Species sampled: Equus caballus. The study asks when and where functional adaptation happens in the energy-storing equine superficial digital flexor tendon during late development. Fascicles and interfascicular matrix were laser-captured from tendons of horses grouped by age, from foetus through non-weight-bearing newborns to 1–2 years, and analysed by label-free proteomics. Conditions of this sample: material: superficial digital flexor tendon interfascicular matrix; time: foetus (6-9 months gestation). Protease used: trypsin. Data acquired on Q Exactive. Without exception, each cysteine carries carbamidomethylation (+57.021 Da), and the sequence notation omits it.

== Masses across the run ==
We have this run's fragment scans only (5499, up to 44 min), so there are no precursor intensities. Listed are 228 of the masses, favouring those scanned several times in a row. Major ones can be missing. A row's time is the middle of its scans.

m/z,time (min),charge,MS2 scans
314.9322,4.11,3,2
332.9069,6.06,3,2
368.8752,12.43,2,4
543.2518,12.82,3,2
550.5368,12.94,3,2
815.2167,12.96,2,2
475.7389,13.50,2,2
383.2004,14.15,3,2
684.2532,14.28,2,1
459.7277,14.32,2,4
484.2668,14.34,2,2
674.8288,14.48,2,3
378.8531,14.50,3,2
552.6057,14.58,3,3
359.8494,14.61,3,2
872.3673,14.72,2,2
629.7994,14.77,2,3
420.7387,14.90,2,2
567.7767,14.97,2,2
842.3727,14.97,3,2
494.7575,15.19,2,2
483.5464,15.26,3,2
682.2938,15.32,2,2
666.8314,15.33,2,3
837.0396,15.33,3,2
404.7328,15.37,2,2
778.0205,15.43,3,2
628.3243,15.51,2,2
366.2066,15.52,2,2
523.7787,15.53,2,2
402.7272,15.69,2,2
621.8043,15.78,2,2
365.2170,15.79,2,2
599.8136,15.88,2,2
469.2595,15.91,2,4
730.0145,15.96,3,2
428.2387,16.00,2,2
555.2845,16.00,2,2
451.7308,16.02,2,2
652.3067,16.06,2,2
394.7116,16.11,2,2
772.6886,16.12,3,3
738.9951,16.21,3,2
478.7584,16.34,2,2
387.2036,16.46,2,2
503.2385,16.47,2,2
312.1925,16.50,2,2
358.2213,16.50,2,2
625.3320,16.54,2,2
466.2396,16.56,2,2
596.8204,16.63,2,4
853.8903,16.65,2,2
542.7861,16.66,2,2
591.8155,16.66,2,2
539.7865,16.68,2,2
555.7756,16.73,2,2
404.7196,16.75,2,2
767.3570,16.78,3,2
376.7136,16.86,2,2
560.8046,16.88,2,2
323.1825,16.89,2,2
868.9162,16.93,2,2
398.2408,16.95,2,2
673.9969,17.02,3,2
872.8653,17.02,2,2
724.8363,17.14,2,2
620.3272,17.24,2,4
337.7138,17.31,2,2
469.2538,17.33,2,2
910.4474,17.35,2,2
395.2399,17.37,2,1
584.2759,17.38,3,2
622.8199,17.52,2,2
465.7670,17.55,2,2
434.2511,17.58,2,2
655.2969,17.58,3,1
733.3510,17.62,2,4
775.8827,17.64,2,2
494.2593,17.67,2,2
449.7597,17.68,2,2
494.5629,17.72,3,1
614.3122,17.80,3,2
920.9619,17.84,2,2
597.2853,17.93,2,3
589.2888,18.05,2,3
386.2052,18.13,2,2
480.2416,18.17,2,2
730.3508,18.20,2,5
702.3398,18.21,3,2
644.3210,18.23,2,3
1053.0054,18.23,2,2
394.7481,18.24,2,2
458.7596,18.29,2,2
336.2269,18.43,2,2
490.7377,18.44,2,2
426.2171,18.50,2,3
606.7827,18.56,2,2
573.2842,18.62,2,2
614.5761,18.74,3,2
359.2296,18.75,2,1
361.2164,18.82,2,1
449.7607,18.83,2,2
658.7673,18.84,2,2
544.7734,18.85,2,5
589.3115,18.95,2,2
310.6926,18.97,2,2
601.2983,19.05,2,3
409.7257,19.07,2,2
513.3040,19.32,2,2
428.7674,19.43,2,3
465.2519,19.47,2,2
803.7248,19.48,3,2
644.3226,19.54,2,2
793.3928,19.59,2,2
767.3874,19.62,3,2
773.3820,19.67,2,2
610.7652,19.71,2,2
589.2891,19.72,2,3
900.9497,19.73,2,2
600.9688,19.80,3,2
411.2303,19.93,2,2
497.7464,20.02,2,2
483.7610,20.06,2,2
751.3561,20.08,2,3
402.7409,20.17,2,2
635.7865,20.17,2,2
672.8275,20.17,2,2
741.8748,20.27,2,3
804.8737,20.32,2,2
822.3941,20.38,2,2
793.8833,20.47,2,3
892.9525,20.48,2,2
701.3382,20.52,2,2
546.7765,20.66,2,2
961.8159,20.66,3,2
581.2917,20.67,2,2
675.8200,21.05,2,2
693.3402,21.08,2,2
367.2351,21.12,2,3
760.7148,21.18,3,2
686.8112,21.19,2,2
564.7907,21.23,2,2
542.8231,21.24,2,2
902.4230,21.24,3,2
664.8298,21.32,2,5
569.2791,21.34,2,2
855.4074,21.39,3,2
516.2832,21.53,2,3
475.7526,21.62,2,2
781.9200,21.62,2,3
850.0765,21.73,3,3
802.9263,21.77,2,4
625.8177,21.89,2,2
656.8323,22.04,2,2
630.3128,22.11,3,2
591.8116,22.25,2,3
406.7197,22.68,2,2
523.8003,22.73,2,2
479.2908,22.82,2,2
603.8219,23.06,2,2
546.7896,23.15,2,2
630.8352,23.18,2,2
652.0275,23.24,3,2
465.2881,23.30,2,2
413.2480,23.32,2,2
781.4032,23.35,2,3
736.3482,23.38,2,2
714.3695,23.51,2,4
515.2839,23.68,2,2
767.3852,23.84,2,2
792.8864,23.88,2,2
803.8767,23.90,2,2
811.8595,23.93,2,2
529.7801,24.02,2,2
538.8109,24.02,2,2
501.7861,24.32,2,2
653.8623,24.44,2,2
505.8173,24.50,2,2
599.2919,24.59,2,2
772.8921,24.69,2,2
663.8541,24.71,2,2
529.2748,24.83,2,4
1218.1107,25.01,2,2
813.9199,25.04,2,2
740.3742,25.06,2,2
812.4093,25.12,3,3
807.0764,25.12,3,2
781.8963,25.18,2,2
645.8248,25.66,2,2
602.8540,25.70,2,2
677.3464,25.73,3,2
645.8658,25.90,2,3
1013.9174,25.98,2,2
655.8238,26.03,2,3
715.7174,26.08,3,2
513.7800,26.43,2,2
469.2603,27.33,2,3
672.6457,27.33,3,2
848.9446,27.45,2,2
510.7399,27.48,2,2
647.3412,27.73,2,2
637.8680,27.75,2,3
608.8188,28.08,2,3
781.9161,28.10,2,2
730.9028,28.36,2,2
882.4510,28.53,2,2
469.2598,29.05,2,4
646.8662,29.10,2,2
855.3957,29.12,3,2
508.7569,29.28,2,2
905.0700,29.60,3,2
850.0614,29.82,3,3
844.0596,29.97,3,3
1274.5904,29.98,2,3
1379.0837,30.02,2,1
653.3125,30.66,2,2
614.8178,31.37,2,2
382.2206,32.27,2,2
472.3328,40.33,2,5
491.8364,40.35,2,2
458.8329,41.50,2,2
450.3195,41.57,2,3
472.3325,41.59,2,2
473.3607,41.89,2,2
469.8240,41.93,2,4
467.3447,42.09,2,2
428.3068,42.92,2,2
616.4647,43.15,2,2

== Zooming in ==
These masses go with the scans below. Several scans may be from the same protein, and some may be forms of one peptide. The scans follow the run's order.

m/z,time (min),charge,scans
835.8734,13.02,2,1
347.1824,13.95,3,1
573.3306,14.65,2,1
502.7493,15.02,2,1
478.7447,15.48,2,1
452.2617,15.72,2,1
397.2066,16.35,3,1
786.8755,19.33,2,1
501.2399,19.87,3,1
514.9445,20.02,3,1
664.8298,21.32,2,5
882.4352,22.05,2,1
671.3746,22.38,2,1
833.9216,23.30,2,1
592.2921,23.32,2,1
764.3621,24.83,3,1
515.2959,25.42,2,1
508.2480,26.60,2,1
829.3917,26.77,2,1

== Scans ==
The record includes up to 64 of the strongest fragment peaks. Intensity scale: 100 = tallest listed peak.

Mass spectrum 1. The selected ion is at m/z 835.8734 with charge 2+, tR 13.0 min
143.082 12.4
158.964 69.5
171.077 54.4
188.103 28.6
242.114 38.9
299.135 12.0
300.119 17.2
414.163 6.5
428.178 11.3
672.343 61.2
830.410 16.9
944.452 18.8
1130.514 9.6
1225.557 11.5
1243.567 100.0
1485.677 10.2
What each peak is:
143.082 internal P[Oxidation]G-CO
171.077 internal P[Oxidation]G
242.114 internal P[Oxidation]GA
299.135 internal P[Oxidation]GQ
300.119 b3
414.163 internal P[Oxidation]GEN
428.178 b5
672.343 y7
830.410 y9
944.452 y10
1130.514 y12
1225.557 y13-H2O
1243.567 y13
Possible peptides:
  GEP[Oxidation]GAP[Oxidation]GENGTP[Oxidation]GQAGAR - 0.35

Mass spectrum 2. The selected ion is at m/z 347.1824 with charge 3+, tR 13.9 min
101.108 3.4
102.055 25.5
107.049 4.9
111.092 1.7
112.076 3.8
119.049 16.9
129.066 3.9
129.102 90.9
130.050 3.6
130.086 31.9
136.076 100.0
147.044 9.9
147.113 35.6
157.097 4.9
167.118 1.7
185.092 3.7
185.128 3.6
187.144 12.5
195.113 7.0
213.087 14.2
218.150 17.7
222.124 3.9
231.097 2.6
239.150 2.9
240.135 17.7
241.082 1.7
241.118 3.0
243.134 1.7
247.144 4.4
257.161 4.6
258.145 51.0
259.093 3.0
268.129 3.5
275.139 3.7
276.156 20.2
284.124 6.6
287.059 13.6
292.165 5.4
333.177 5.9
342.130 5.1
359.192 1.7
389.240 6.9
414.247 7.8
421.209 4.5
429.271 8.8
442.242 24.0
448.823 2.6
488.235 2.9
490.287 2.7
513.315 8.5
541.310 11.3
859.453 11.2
What each peak is:
101.108 K immonium
102.055 a1
129.102 y1-H2O
130.086 y1-NH3
136.076 Y immonium
147.113 y1
213.087 internal TE-H2O
231.097 internal TE
240.135 b2-H2O
241.118 b2-NH3
243.134 internal LE
258.145 b2
276.156 y2
359.192 b3
389.240 y3
488.235 b4
Possible peptides:
  EKTEYLEK - 0.95

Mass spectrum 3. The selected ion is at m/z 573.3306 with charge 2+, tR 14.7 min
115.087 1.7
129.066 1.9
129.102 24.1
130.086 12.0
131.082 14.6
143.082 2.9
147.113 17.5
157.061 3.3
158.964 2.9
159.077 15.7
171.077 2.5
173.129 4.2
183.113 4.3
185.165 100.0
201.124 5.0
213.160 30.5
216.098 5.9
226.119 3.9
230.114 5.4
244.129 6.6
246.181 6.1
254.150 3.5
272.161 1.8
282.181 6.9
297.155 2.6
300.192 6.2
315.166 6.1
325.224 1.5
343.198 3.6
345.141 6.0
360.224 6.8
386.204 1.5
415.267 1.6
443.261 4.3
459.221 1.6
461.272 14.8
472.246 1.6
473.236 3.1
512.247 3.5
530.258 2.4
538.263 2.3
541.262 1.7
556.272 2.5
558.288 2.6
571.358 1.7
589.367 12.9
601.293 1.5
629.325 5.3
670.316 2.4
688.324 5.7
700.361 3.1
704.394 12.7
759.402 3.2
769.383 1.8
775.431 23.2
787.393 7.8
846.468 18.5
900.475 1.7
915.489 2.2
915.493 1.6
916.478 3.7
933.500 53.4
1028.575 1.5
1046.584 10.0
What each peak is:
115.087 internal AA-CO
129.102 y1-H2O
130.086 y1-NH3
131.082 internal SA-CO
143.082 internal AA
147.113 y1
159.077 internal SA
173.129 internal LS-CO
183.113 internal LS-H2O
185.165 a2
201.124 internal LS
213.160 b2
216.098 internal TN
230.114 internal SAA
244.129 internal DK
246.181 y2
254.150 internal LSA-H2O
272.161 internal LSA
282.181 b3-H2O
300.192 b3
315.166 internal ADK
343.198 b7++
345.141 internal SAAD
360.224 y3
386.204 internal AADK
443.261 y4-H2O
459.221 internal DKTN
461.272 y4
571.358 y5-H2O
589.367 y5
704.394 y6
775.431 y7
846.468 y8
900.475 b9
915.489 y9-H2O
916.478 y9-NH3
933.500 y9
1028.575 y10-H2O
1046.584 y10
Possible peptides:
  VLSAADKTNVK - 0.99

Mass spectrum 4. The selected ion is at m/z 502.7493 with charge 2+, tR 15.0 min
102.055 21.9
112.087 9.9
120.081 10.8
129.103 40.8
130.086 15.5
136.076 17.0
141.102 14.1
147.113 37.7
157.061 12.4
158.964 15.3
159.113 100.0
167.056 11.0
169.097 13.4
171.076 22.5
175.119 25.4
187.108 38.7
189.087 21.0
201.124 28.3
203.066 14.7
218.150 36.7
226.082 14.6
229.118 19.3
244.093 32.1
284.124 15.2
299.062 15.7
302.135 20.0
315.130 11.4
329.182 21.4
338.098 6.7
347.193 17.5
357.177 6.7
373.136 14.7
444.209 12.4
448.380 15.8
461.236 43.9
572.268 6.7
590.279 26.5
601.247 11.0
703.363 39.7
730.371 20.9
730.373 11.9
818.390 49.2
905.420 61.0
What each peak is:
102.055 E immonium
129.103 y1-H2O
130.086 y1-NH3
147.113 y1
159.113 a2
169.097 b2-H2O
187.108 b2
201.124 y2-NH3
203.066 internal SD
218.150 y2
226.082 internal EN-H2O
229.118 internal DL
244.093 internal EN
284.124 b3-H2O
302.135 b3
315.130 internal NEA
329.182 y3-H2O
347.193 y3
357.177 internal LEN
373.136 internal ENE
444.209 y4-NH3
461.236 y4
572.268 y5-H2O
590.279 y5
703.363 y6
818.390 y7
905.420 y8
Possible peptides:
  VSDLENEAK - 0.99

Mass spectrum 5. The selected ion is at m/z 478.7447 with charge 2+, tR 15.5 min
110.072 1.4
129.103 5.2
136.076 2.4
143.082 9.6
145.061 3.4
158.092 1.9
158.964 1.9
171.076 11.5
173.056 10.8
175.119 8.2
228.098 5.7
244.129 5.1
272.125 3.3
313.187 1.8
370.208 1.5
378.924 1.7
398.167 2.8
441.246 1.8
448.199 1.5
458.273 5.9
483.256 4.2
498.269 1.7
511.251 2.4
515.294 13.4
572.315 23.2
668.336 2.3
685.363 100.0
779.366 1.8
What each peak is:
143.082 b2
158.092 y1-NH3
175.119 y1
244.129 a3
272.125 b3
685.363 y7
Possible peptides:
  AAEAEVPGGR - 0.85

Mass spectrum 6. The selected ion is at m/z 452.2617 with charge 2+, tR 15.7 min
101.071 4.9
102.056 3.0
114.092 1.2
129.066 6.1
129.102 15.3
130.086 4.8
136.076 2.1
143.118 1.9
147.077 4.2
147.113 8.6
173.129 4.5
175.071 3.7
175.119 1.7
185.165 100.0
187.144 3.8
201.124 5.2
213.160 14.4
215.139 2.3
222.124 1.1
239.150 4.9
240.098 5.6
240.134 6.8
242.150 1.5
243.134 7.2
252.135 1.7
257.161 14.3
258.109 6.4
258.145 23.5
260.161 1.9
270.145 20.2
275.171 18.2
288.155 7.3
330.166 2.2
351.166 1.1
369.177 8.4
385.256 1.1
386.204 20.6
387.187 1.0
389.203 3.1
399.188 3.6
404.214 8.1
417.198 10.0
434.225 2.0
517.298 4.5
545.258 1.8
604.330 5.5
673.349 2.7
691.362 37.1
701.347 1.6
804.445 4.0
What each peak is:
101.071 Q immonium
102.056 E immonium
129.102 y1-H2O
130.086 y1-NH3
147.077 internal SS-CO
147.113 y1
173.129 internal IS-CO
175.071 internal SS
185.165 a2
201.124 internal IS
213.160 b2
215.139 internal IE-CO
240.098 internal EQ-H2O
243.134 internal IE
257.161 y2-H2O
258.109 internal EQ
258.145 y2-NH3
270.145 internal ISS-H2O
275.171 y2
288.155 internal ISS
330.166 internal SIE
386.204 y3-H2O
387.187 y3-NH3
404.214 y3
417.198 internal SSIE
517.298 y4
604.330 y5
673.349 y6-H2O
691.362 y6
804.445 y7
Possible peptides:
  VISSIEQK - 0.98

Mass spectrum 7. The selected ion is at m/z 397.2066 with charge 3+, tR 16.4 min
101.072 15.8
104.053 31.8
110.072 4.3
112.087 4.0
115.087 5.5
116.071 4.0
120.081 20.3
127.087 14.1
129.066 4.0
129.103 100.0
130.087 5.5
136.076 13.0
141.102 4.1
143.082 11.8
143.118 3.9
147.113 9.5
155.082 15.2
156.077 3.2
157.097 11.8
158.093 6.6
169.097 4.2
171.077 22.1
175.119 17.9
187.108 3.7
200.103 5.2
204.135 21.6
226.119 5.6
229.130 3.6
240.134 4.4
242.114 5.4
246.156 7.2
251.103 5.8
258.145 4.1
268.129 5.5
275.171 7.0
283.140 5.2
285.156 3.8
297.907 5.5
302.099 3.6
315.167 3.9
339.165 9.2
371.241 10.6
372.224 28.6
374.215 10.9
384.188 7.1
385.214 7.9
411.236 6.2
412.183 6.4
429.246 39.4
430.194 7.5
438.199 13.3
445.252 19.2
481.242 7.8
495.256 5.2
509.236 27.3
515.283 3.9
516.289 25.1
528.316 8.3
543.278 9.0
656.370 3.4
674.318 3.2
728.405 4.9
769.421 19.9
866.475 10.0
What each peak is:
101.072 Q immonium
104.053 M immonium
112.087 R-NH3 immonium
158.093 y1-NH3
175.119 y1
229.130 y2-NH3
240.134 b2-H2O
246.156 y2
258.145 b2
302.099 internal EGD
315.167 b3
374.215 y3
412.183 b4-H2O
430.194 b4
445.252 y4
515.283 a5
516.289 y5
543.278 b5
674.318 b6
Possible peptides:
  KEGDLMAAQAR - 0.99

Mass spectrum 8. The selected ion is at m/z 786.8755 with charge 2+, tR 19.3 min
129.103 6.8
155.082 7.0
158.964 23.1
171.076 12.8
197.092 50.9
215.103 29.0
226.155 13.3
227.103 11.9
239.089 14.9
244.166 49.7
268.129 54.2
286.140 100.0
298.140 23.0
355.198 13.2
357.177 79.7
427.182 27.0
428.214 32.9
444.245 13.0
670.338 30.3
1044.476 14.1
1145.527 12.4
What each peak is:
129.103 y1-H2O
197.092 b2-H2O
215.103 b2
226.155 y2-H2O
227.103 internal EP
244.166 y2
268.129 b3-H2O
286.140 b3
298.140 internal PEA
355.198 y3-H2O
357.177 b4
427.182 internal EPEA
428.214 b5
444.245 y4
670.338 y6
1044.476 y10
1145.527 y11
Possible peptides:
  [Acetyl]-ATAAATSASEPEAEPK - 0.99

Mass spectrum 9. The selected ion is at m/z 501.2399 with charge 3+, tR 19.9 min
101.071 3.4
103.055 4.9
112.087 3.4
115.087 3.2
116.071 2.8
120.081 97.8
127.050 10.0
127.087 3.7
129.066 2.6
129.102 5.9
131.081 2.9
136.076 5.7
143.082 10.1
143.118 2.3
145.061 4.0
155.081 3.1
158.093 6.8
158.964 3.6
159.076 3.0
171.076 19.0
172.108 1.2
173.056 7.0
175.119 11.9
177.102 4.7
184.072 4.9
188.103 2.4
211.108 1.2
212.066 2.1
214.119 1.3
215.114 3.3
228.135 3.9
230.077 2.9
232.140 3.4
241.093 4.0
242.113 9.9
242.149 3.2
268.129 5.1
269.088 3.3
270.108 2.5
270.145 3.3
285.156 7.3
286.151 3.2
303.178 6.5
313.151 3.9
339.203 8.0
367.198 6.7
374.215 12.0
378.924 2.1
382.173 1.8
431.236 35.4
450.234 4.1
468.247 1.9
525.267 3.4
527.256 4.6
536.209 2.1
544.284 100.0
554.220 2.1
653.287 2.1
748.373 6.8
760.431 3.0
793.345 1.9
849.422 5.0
What each peak is:
101.071 internal GA-CO
112.087 R-NH3 immonium
115.087 internal AA-CO
120.081 F immonium
127.087 internal GP-CO
129.066 internal GA
131.081 internal TG-CO
143.082 internal AA
145.061 a2
155.081 internal GP
158.093 y1-NH3
159.076 internal TG
171.076 internal P[Oxidation]G
173.056 b2
175.119 y1
211.108 internal PP[Oxidation]
212.066 b3-H2O
215.114 y2-NH3
230.077 b3
232.140 y2
242.113 internal P[Oxidation]GA
268.129 internal GPP[Oxidation]
269.088 b4-H2O
270.145 internal P[Oxidation]GV
286.151 y3-NH3
303.178 y3
313.151 internal P[Oxidation]GAA
367.198 internal PP[Oxidation]GV
374.215 y4
431.236 y5
468.247 internal PP[Oxidation]GVT
525.267 internal PP[Oxidation]GVTG
527.256 y6-NH3
536.209 b7-H2O
544.284 y6
554.220 b7
653.287 b8
748.373 y8
793.345 b10-H2O
849.422 y9
Possible peptides:
  GDGGPP[Oxidation]GVTGFP[Oxidation]GAAGR - 0.70

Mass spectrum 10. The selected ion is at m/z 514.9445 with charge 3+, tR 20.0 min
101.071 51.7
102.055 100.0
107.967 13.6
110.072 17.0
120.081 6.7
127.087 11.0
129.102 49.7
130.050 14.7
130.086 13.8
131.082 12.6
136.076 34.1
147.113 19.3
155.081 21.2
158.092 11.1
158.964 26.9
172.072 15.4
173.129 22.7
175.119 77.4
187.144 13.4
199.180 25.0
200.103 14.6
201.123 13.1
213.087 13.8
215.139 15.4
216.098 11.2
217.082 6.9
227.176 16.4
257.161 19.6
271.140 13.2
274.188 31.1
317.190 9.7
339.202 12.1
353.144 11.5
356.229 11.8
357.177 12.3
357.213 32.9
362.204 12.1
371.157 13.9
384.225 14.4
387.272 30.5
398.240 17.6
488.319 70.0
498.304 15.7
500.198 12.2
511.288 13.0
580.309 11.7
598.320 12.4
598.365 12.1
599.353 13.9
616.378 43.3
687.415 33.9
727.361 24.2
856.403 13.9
What each peak is:
101.071 Q immonium
102.055 E immonium
158.092 y1-NH3
175.119 y1
257.161 y2-NH3
274.188 y2
339.202 b3-H2O
357.213 b3
371.157 internal PGSE
387.272 y3
488.319 y4
500.198 internal PGSEE
511.288 b5
580.309 b6-H2O
598.320 b6
598.365 y5-H2O
599.353 y5-NH3
616.378 y5
687.415 y6
727.361 b7
856.403 b8
Possible peptides:
  KLDPGSEEAQTLVR - 0.99

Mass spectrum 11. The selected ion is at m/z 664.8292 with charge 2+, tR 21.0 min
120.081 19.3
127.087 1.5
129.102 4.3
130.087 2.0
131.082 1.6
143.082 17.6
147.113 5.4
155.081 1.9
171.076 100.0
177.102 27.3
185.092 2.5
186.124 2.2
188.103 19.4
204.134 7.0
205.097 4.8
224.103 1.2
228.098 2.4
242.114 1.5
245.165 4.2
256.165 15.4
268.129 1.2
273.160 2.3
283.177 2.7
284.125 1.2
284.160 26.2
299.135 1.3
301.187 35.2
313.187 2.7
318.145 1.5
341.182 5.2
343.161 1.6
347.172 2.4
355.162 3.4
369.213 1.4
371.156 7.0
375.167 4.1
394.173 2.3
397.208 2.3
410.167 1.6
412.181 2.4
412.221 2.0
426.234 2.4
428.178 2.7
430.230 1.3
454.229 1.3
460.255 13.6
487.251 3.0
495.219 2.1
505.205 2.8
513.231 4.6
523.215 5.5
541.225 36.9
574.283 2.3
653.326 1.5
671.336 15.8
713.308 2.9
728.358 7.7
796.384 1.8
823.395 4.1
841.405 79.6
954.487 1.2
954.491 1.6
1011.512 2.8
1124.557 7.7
What each peak is: none
Possible peptides: unidentified

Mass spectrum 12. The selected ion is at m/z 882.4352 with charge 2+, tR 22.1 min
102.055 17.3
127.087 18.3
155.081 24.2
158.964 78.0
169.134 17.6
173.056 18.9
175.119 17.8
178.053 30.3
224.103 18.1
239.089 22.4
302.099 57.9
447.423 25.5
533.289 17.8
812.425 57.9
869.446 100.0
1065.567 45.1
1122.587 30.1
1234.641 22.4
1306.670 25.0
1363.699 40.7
What each peak is:
102.055 E immonium
127.087 internal GP-CO
155.081 internal GP
173.056 b2
175.119 y1
302.099 b3
533.289 y11++
812.425 y8
869.446 y9
1065.567 y11
1122.587 y12
1306.670 y14
1363.699 y15
Possible peptides:
  DGEVGPSGPVGPP[Oxidation]GLAGER - 0.70

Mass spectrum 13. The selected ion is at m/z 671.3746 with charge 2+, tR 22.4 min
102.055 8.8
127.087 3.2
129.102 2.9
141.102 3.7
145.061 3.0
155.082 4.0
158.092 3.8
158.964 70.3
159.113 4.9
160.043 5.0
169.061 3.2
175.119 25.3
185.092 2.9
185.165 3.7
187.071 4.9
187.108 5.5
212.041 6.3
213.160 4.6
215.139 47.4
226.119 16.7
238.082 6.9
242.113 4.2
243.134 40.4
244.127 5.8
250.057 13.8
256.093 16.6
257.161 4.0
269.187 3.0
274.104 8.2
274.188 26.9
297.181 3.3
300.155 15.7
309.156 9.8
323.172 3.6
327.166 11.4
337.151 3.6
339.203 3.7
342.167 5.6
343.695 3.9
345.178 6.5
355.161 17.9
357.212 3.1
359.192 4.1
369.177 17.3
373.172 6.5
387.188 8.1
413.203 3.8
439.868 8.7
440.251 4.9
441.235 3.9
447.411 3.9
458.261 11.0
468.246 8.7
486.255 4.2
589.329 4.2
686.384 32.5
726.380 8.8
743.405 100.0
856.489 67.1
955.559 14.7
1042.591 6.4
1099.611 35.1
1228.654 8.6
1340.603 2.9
What each peak is:
102.055 E immonium
127.087 internal GP-CO
145.061 internal GS
155.082 internal GP
158.092 y1-NH3
159.113 internal SV-CO
169.061 internal EG-H2O
175.119 y1
185.092 internal PS
185.165 internal VL-CO
187.071 internal EG
187.108 internal SV
213.160 internal VL
215.139 a2
226.119 internal GSV-H2O
242.113 internal GPS
243.134 b2
244.127 internal GSV
256.093 internal EGS-H2O
257.161 y2-NH3
274.104 internal EGS
274.188 y2
300.155 b3
343.695 y6++
357.212 internal GSVL
359.192 a4
369.177 b4-H2O
373.172 internal EGSV
387.188 b4
413.203 internal PSVE
458.261 a5
468.246 b5-H2O
486.255 b5
589.329 y5
686.384 y6
726.380 y7-NH3
743.405 y7
856.489 y8
955.559 y9
1042.591 y10
1099.611 y11
1228.654 y12
Possible peptides:
  IEGSVLGPSVEVR - 0.99

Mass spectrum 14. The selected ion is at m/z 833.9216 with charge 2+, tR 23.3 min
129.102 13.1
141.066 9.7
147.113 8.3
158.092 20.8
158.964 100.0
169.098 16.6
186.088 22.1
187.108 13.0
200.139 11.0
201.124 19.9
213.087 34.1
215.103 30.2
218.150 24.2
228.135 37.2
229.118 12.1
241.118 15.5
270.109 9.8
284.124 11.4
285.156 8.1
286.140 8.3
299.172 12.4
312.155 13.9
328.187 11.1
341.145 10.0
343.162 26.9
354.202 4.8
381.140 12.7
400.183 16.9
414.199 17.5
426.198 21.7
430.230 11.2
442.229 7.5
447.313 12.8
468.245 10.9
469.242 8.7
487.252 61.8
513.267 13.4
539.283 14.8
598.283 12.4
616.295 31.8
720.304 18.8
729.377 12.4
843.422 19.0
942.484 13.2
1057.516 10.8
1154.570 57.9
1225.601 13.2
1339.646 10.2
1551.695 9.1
What each peak is:
129.102 y1-H2O
147.113 y1
158.092 internal NA-CO
169.098 internal AP
186.088 internal NA
187.108 a2
200.139 y2-H2O
201.124 y2-NH3
213.087 internal PD
215.103 b2
218.150 y2
228.135 internal IN
229.118 internal DI
270.109 internal GPD
284.124 internal APD
299.172 internal INA
312.155 internal PDV
328.187 b3
341.145 internal GPDA
343.162 internal DIN
414.199 internal DINA
426.198 internal PDVN
430.230 y4
442.229 b4
469.242 y5-H2O
487.252 y5
513.267 b5
539.283 internal PDVNI
598.283 y6-H2O
616.295 y6
729.377 y7
843.422 y8
942.484 y9
1057.516 y10
1154.570 y11
1225.601 y12
1339.646 y13
Possible peptides:
  VDINAPDVNIEGPDAK - 0.99

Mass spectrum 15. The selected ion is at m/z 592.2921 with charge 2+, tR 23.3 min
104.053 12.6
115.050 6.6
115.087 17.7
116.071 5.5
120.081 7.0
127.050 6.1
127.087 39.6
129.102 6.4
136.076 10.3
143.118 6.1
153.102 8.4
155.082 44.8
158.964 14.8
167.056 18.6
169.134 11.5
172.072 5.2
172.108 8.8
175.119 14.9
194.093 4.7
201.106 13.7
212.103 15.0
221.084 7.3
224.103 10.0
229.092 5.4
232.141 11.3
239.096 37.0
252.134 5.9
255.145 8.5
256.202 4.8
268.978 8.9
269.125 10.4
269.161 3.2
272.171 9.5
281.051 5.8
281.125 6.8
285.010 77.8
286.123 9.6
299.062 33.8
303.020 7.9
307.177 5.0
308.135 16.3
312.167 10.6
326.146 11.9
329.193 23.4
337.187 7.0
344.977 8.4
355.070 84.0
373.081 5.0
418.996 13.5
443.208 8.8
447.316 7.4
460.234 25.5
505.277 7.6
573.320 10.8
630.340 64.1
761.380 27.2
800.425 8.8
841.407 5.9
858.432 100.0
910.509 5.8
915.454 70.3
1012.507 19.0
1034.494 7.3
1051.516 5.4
What each peak is:
104.053 M immonium
115.050 b2
127.087 internal GP-CO
155.082 internal GP
172.072 b3
175.119 y1
212.103 internal GGP
252.134 internal PGP
255.145 y2-NH3
269.125 b4
272.171 y2
286.123 internal GPM
308.135 b5-H2O
312.167 y3-NH3
326.146 b5
329.193 y3
443.208 y4-NH3
460.234 y4
573.320 y5
630.340 y6
761.380 y7
841.407 y8-NH3
858.432 y8
915.454 y9
1012.507 y10
Possible peptides:
  GGGPGPMGLMGPR - 0.99

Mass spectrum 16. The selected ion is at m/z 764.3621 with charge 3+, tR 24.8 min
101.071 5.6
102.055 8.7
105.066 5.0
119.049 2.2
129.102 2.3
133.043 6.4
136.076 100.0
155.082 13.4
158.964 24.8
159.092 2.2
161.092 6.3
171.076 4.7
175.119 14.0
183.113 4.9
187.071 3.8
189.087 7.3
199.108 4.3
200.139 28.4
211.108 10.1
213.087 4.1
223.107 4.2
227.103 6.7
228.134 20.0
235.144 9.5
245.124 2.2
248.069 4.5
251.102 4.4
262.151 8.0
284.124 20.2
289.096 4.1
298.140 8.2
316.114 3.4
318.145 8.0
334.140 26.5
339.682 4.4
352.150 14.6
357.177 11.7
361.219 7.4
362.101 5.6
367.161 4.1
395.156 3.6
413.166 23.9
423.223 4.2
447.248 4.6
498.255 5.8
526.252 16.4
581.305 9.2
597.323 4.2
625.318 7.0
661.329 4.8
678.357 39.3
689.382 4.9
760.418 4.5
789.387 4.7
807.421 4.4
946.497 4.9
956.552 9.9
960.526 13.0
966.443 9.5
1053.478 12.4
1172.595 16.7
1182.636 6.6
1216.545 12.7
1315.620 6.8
What each peak is:
101.071 Q immonium
102.055 E immonium
133.043 C(cam) immonium
136.076 Y immonium
155.082 internal PG
161.092 a2
171.076 b2-H2O
175.119 y1
187.071 internal GE
189.087 b2
223.107 internal SY-CO
245.124 y2-NH3
248.069 internal SC
251.102 internal SY
262.151 y2
284.124 internal PGE
289.096 internal CQ
316.114 internal GEE
318.145 internal PGY
334.140 b3-H2O
339.682 y6++
352.150 b3
361.219 y3
413.166 internal PGEE
526.252 internal PGEEI
581.305 y5
625.318 internal PGEEIV
661.329 y6-NH3
678.357 y6
789.387 y7-NH3
966.443 y8
1053.478 y9
1216.545 y10
1315.620 y11
Possible peptides:
  TSYVPGEEIVYSCQPGYVSR - 0.99

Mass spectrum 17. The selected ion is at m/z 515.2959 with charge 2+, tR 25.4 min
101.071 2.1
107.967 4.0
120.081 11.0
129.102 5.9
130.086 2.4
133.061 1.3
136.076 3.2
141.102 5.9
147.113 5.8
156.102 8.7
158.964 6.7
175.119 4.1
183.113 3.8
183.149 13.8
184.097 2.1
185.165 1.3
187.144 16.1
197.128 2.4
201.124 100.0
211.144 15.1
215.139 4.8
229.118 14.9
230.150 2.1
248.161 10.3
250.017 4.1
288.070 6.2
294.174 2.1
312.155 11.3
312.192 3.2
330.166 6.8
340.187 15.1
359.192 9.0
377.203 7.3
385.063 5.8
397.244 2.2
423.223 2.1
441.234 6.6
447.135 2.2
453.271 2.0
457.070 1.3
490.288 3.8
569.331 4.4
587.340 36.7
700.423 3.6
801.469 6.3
What each peak is:
129.102 y1-H2O
130.086 y1-NH3
147.113 y1
183.149 internal LP-CO
187.144 internal IT-CO
197.128 internal IT-H2O
201.124 a2
211.144 internal LP
215.139 internal IT
229.118 b2
230.150 y2-H2O
248.161 y2
294.174 y5++
312.155 b3-H2O
312.192 internal TLP
330.166 b3
340.187 internal PLE
359.192 y3-H2O
377.203 y3
441.234 internal PLET
453.271 internal LPLE
490.288 y4
569.331 y5-H2O
587.340 y5
700.423 y6
801.469 y7
Possible peptides:
  DITLPLETK - 0.99

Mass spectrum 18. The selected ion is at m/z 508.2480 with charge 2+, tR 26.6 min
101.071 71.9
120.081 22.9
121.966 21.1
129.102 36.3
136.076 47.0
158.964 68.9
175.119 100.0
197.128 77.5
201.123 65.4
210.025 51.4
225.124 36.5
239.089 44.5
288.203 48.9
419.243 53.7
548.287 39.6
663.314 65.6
What each peak is:
101.071 Q immonium
175.119 y1
197.128 a2
225.124 b2
288.203 y2
419.243 y3
548.287 y4
663.314 y5
Possible peptides:
  [Gln->pyro-Glu]-QLQDEMLR - 0.99

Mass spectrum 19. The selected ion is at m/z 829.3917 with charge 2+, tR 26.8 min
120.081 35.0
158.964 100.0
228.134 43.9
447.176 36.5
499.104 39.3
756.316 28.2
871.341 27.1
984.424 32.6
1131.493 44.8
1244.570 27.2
What each peak is:
120.081 F immonium
228.134 internal VQ
756.316 y6
871.341 y7
984.424 y8
1131.493 y9
1244.570 y10
Possible peptides:
  ADVQLFLDDESYSR - 0.90

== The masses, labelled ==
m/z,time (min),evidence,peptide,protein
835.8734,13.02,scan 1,GEP[Oxidation]GAP[Oxidation]GENGTP[Oxidation]GQAGAR (only a guess),"COL1A2, if the peptide is right"
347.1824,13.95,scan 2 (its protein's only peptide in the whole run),EKTEYLEK,SMC5 (rests on one peptide)
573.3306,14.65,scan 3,VLSAADKTNVK,HBA (or a close relative)
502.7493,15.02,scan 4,VSDLENEAK,LAMC1
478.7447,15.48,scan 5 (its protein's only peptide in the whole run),AAEAEVPGGR,FAM117A (rests on one peptide)
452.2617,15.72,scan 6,VISSIEQK,YWHAB
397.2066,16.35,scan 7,KEGDLMAAQAR,LMNA
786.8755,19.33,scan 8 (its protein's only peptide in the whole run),[Acetyl]-ATAAATSASEPEAEPK,SART3 (rests on one peptide)
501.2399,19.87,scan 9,GDGGPP[Oxidation]GVTGFP[Oxidation]GAAGR (uncertain),"COL1A2, if the peptide is right"
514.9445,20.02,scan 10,KLDPGSEEAQTLVR,EEF1G
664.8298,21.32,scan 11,unknown,-
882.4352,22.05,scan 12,DGEVGPSGPVGPP[Oxidation]GLAGER (uncertain),"COL5A2, if the peptide is right"
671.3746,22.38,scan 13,IEGSVLGPSVEVR,AHNAK
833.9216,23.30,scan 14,VDINAPDVNIEGPDAK,AHNAK
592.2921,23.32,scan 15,GGGPGPMGLMGPR,COL1A2
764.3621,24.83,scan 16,TSYVPGEEIVYSCQPGYVSR,APOH
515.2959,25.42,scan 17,DITLPLETK,MAP4
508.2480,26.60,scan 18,[Gln->pyro-Glu]-QLQDEMLR,LMNA
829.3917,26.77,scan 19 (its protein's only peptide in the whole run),ADVQLFLDDESYSR,CAV2 (rests on one peptide)

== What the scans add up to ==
- Scans 7 and 18: 2 peptides of Prelamin-A/C (LMNA, A0A9L0R6R8). These scans cover residues 123-133 and 182-189 of its 675 residues.
- Scans 13 and 14: 2 peptides of AHNAK nucleoprotein (AHNAK, A0A3Q2HJF2). These scans cover residues 404-416 and 3627-3642 of its 5885 residues.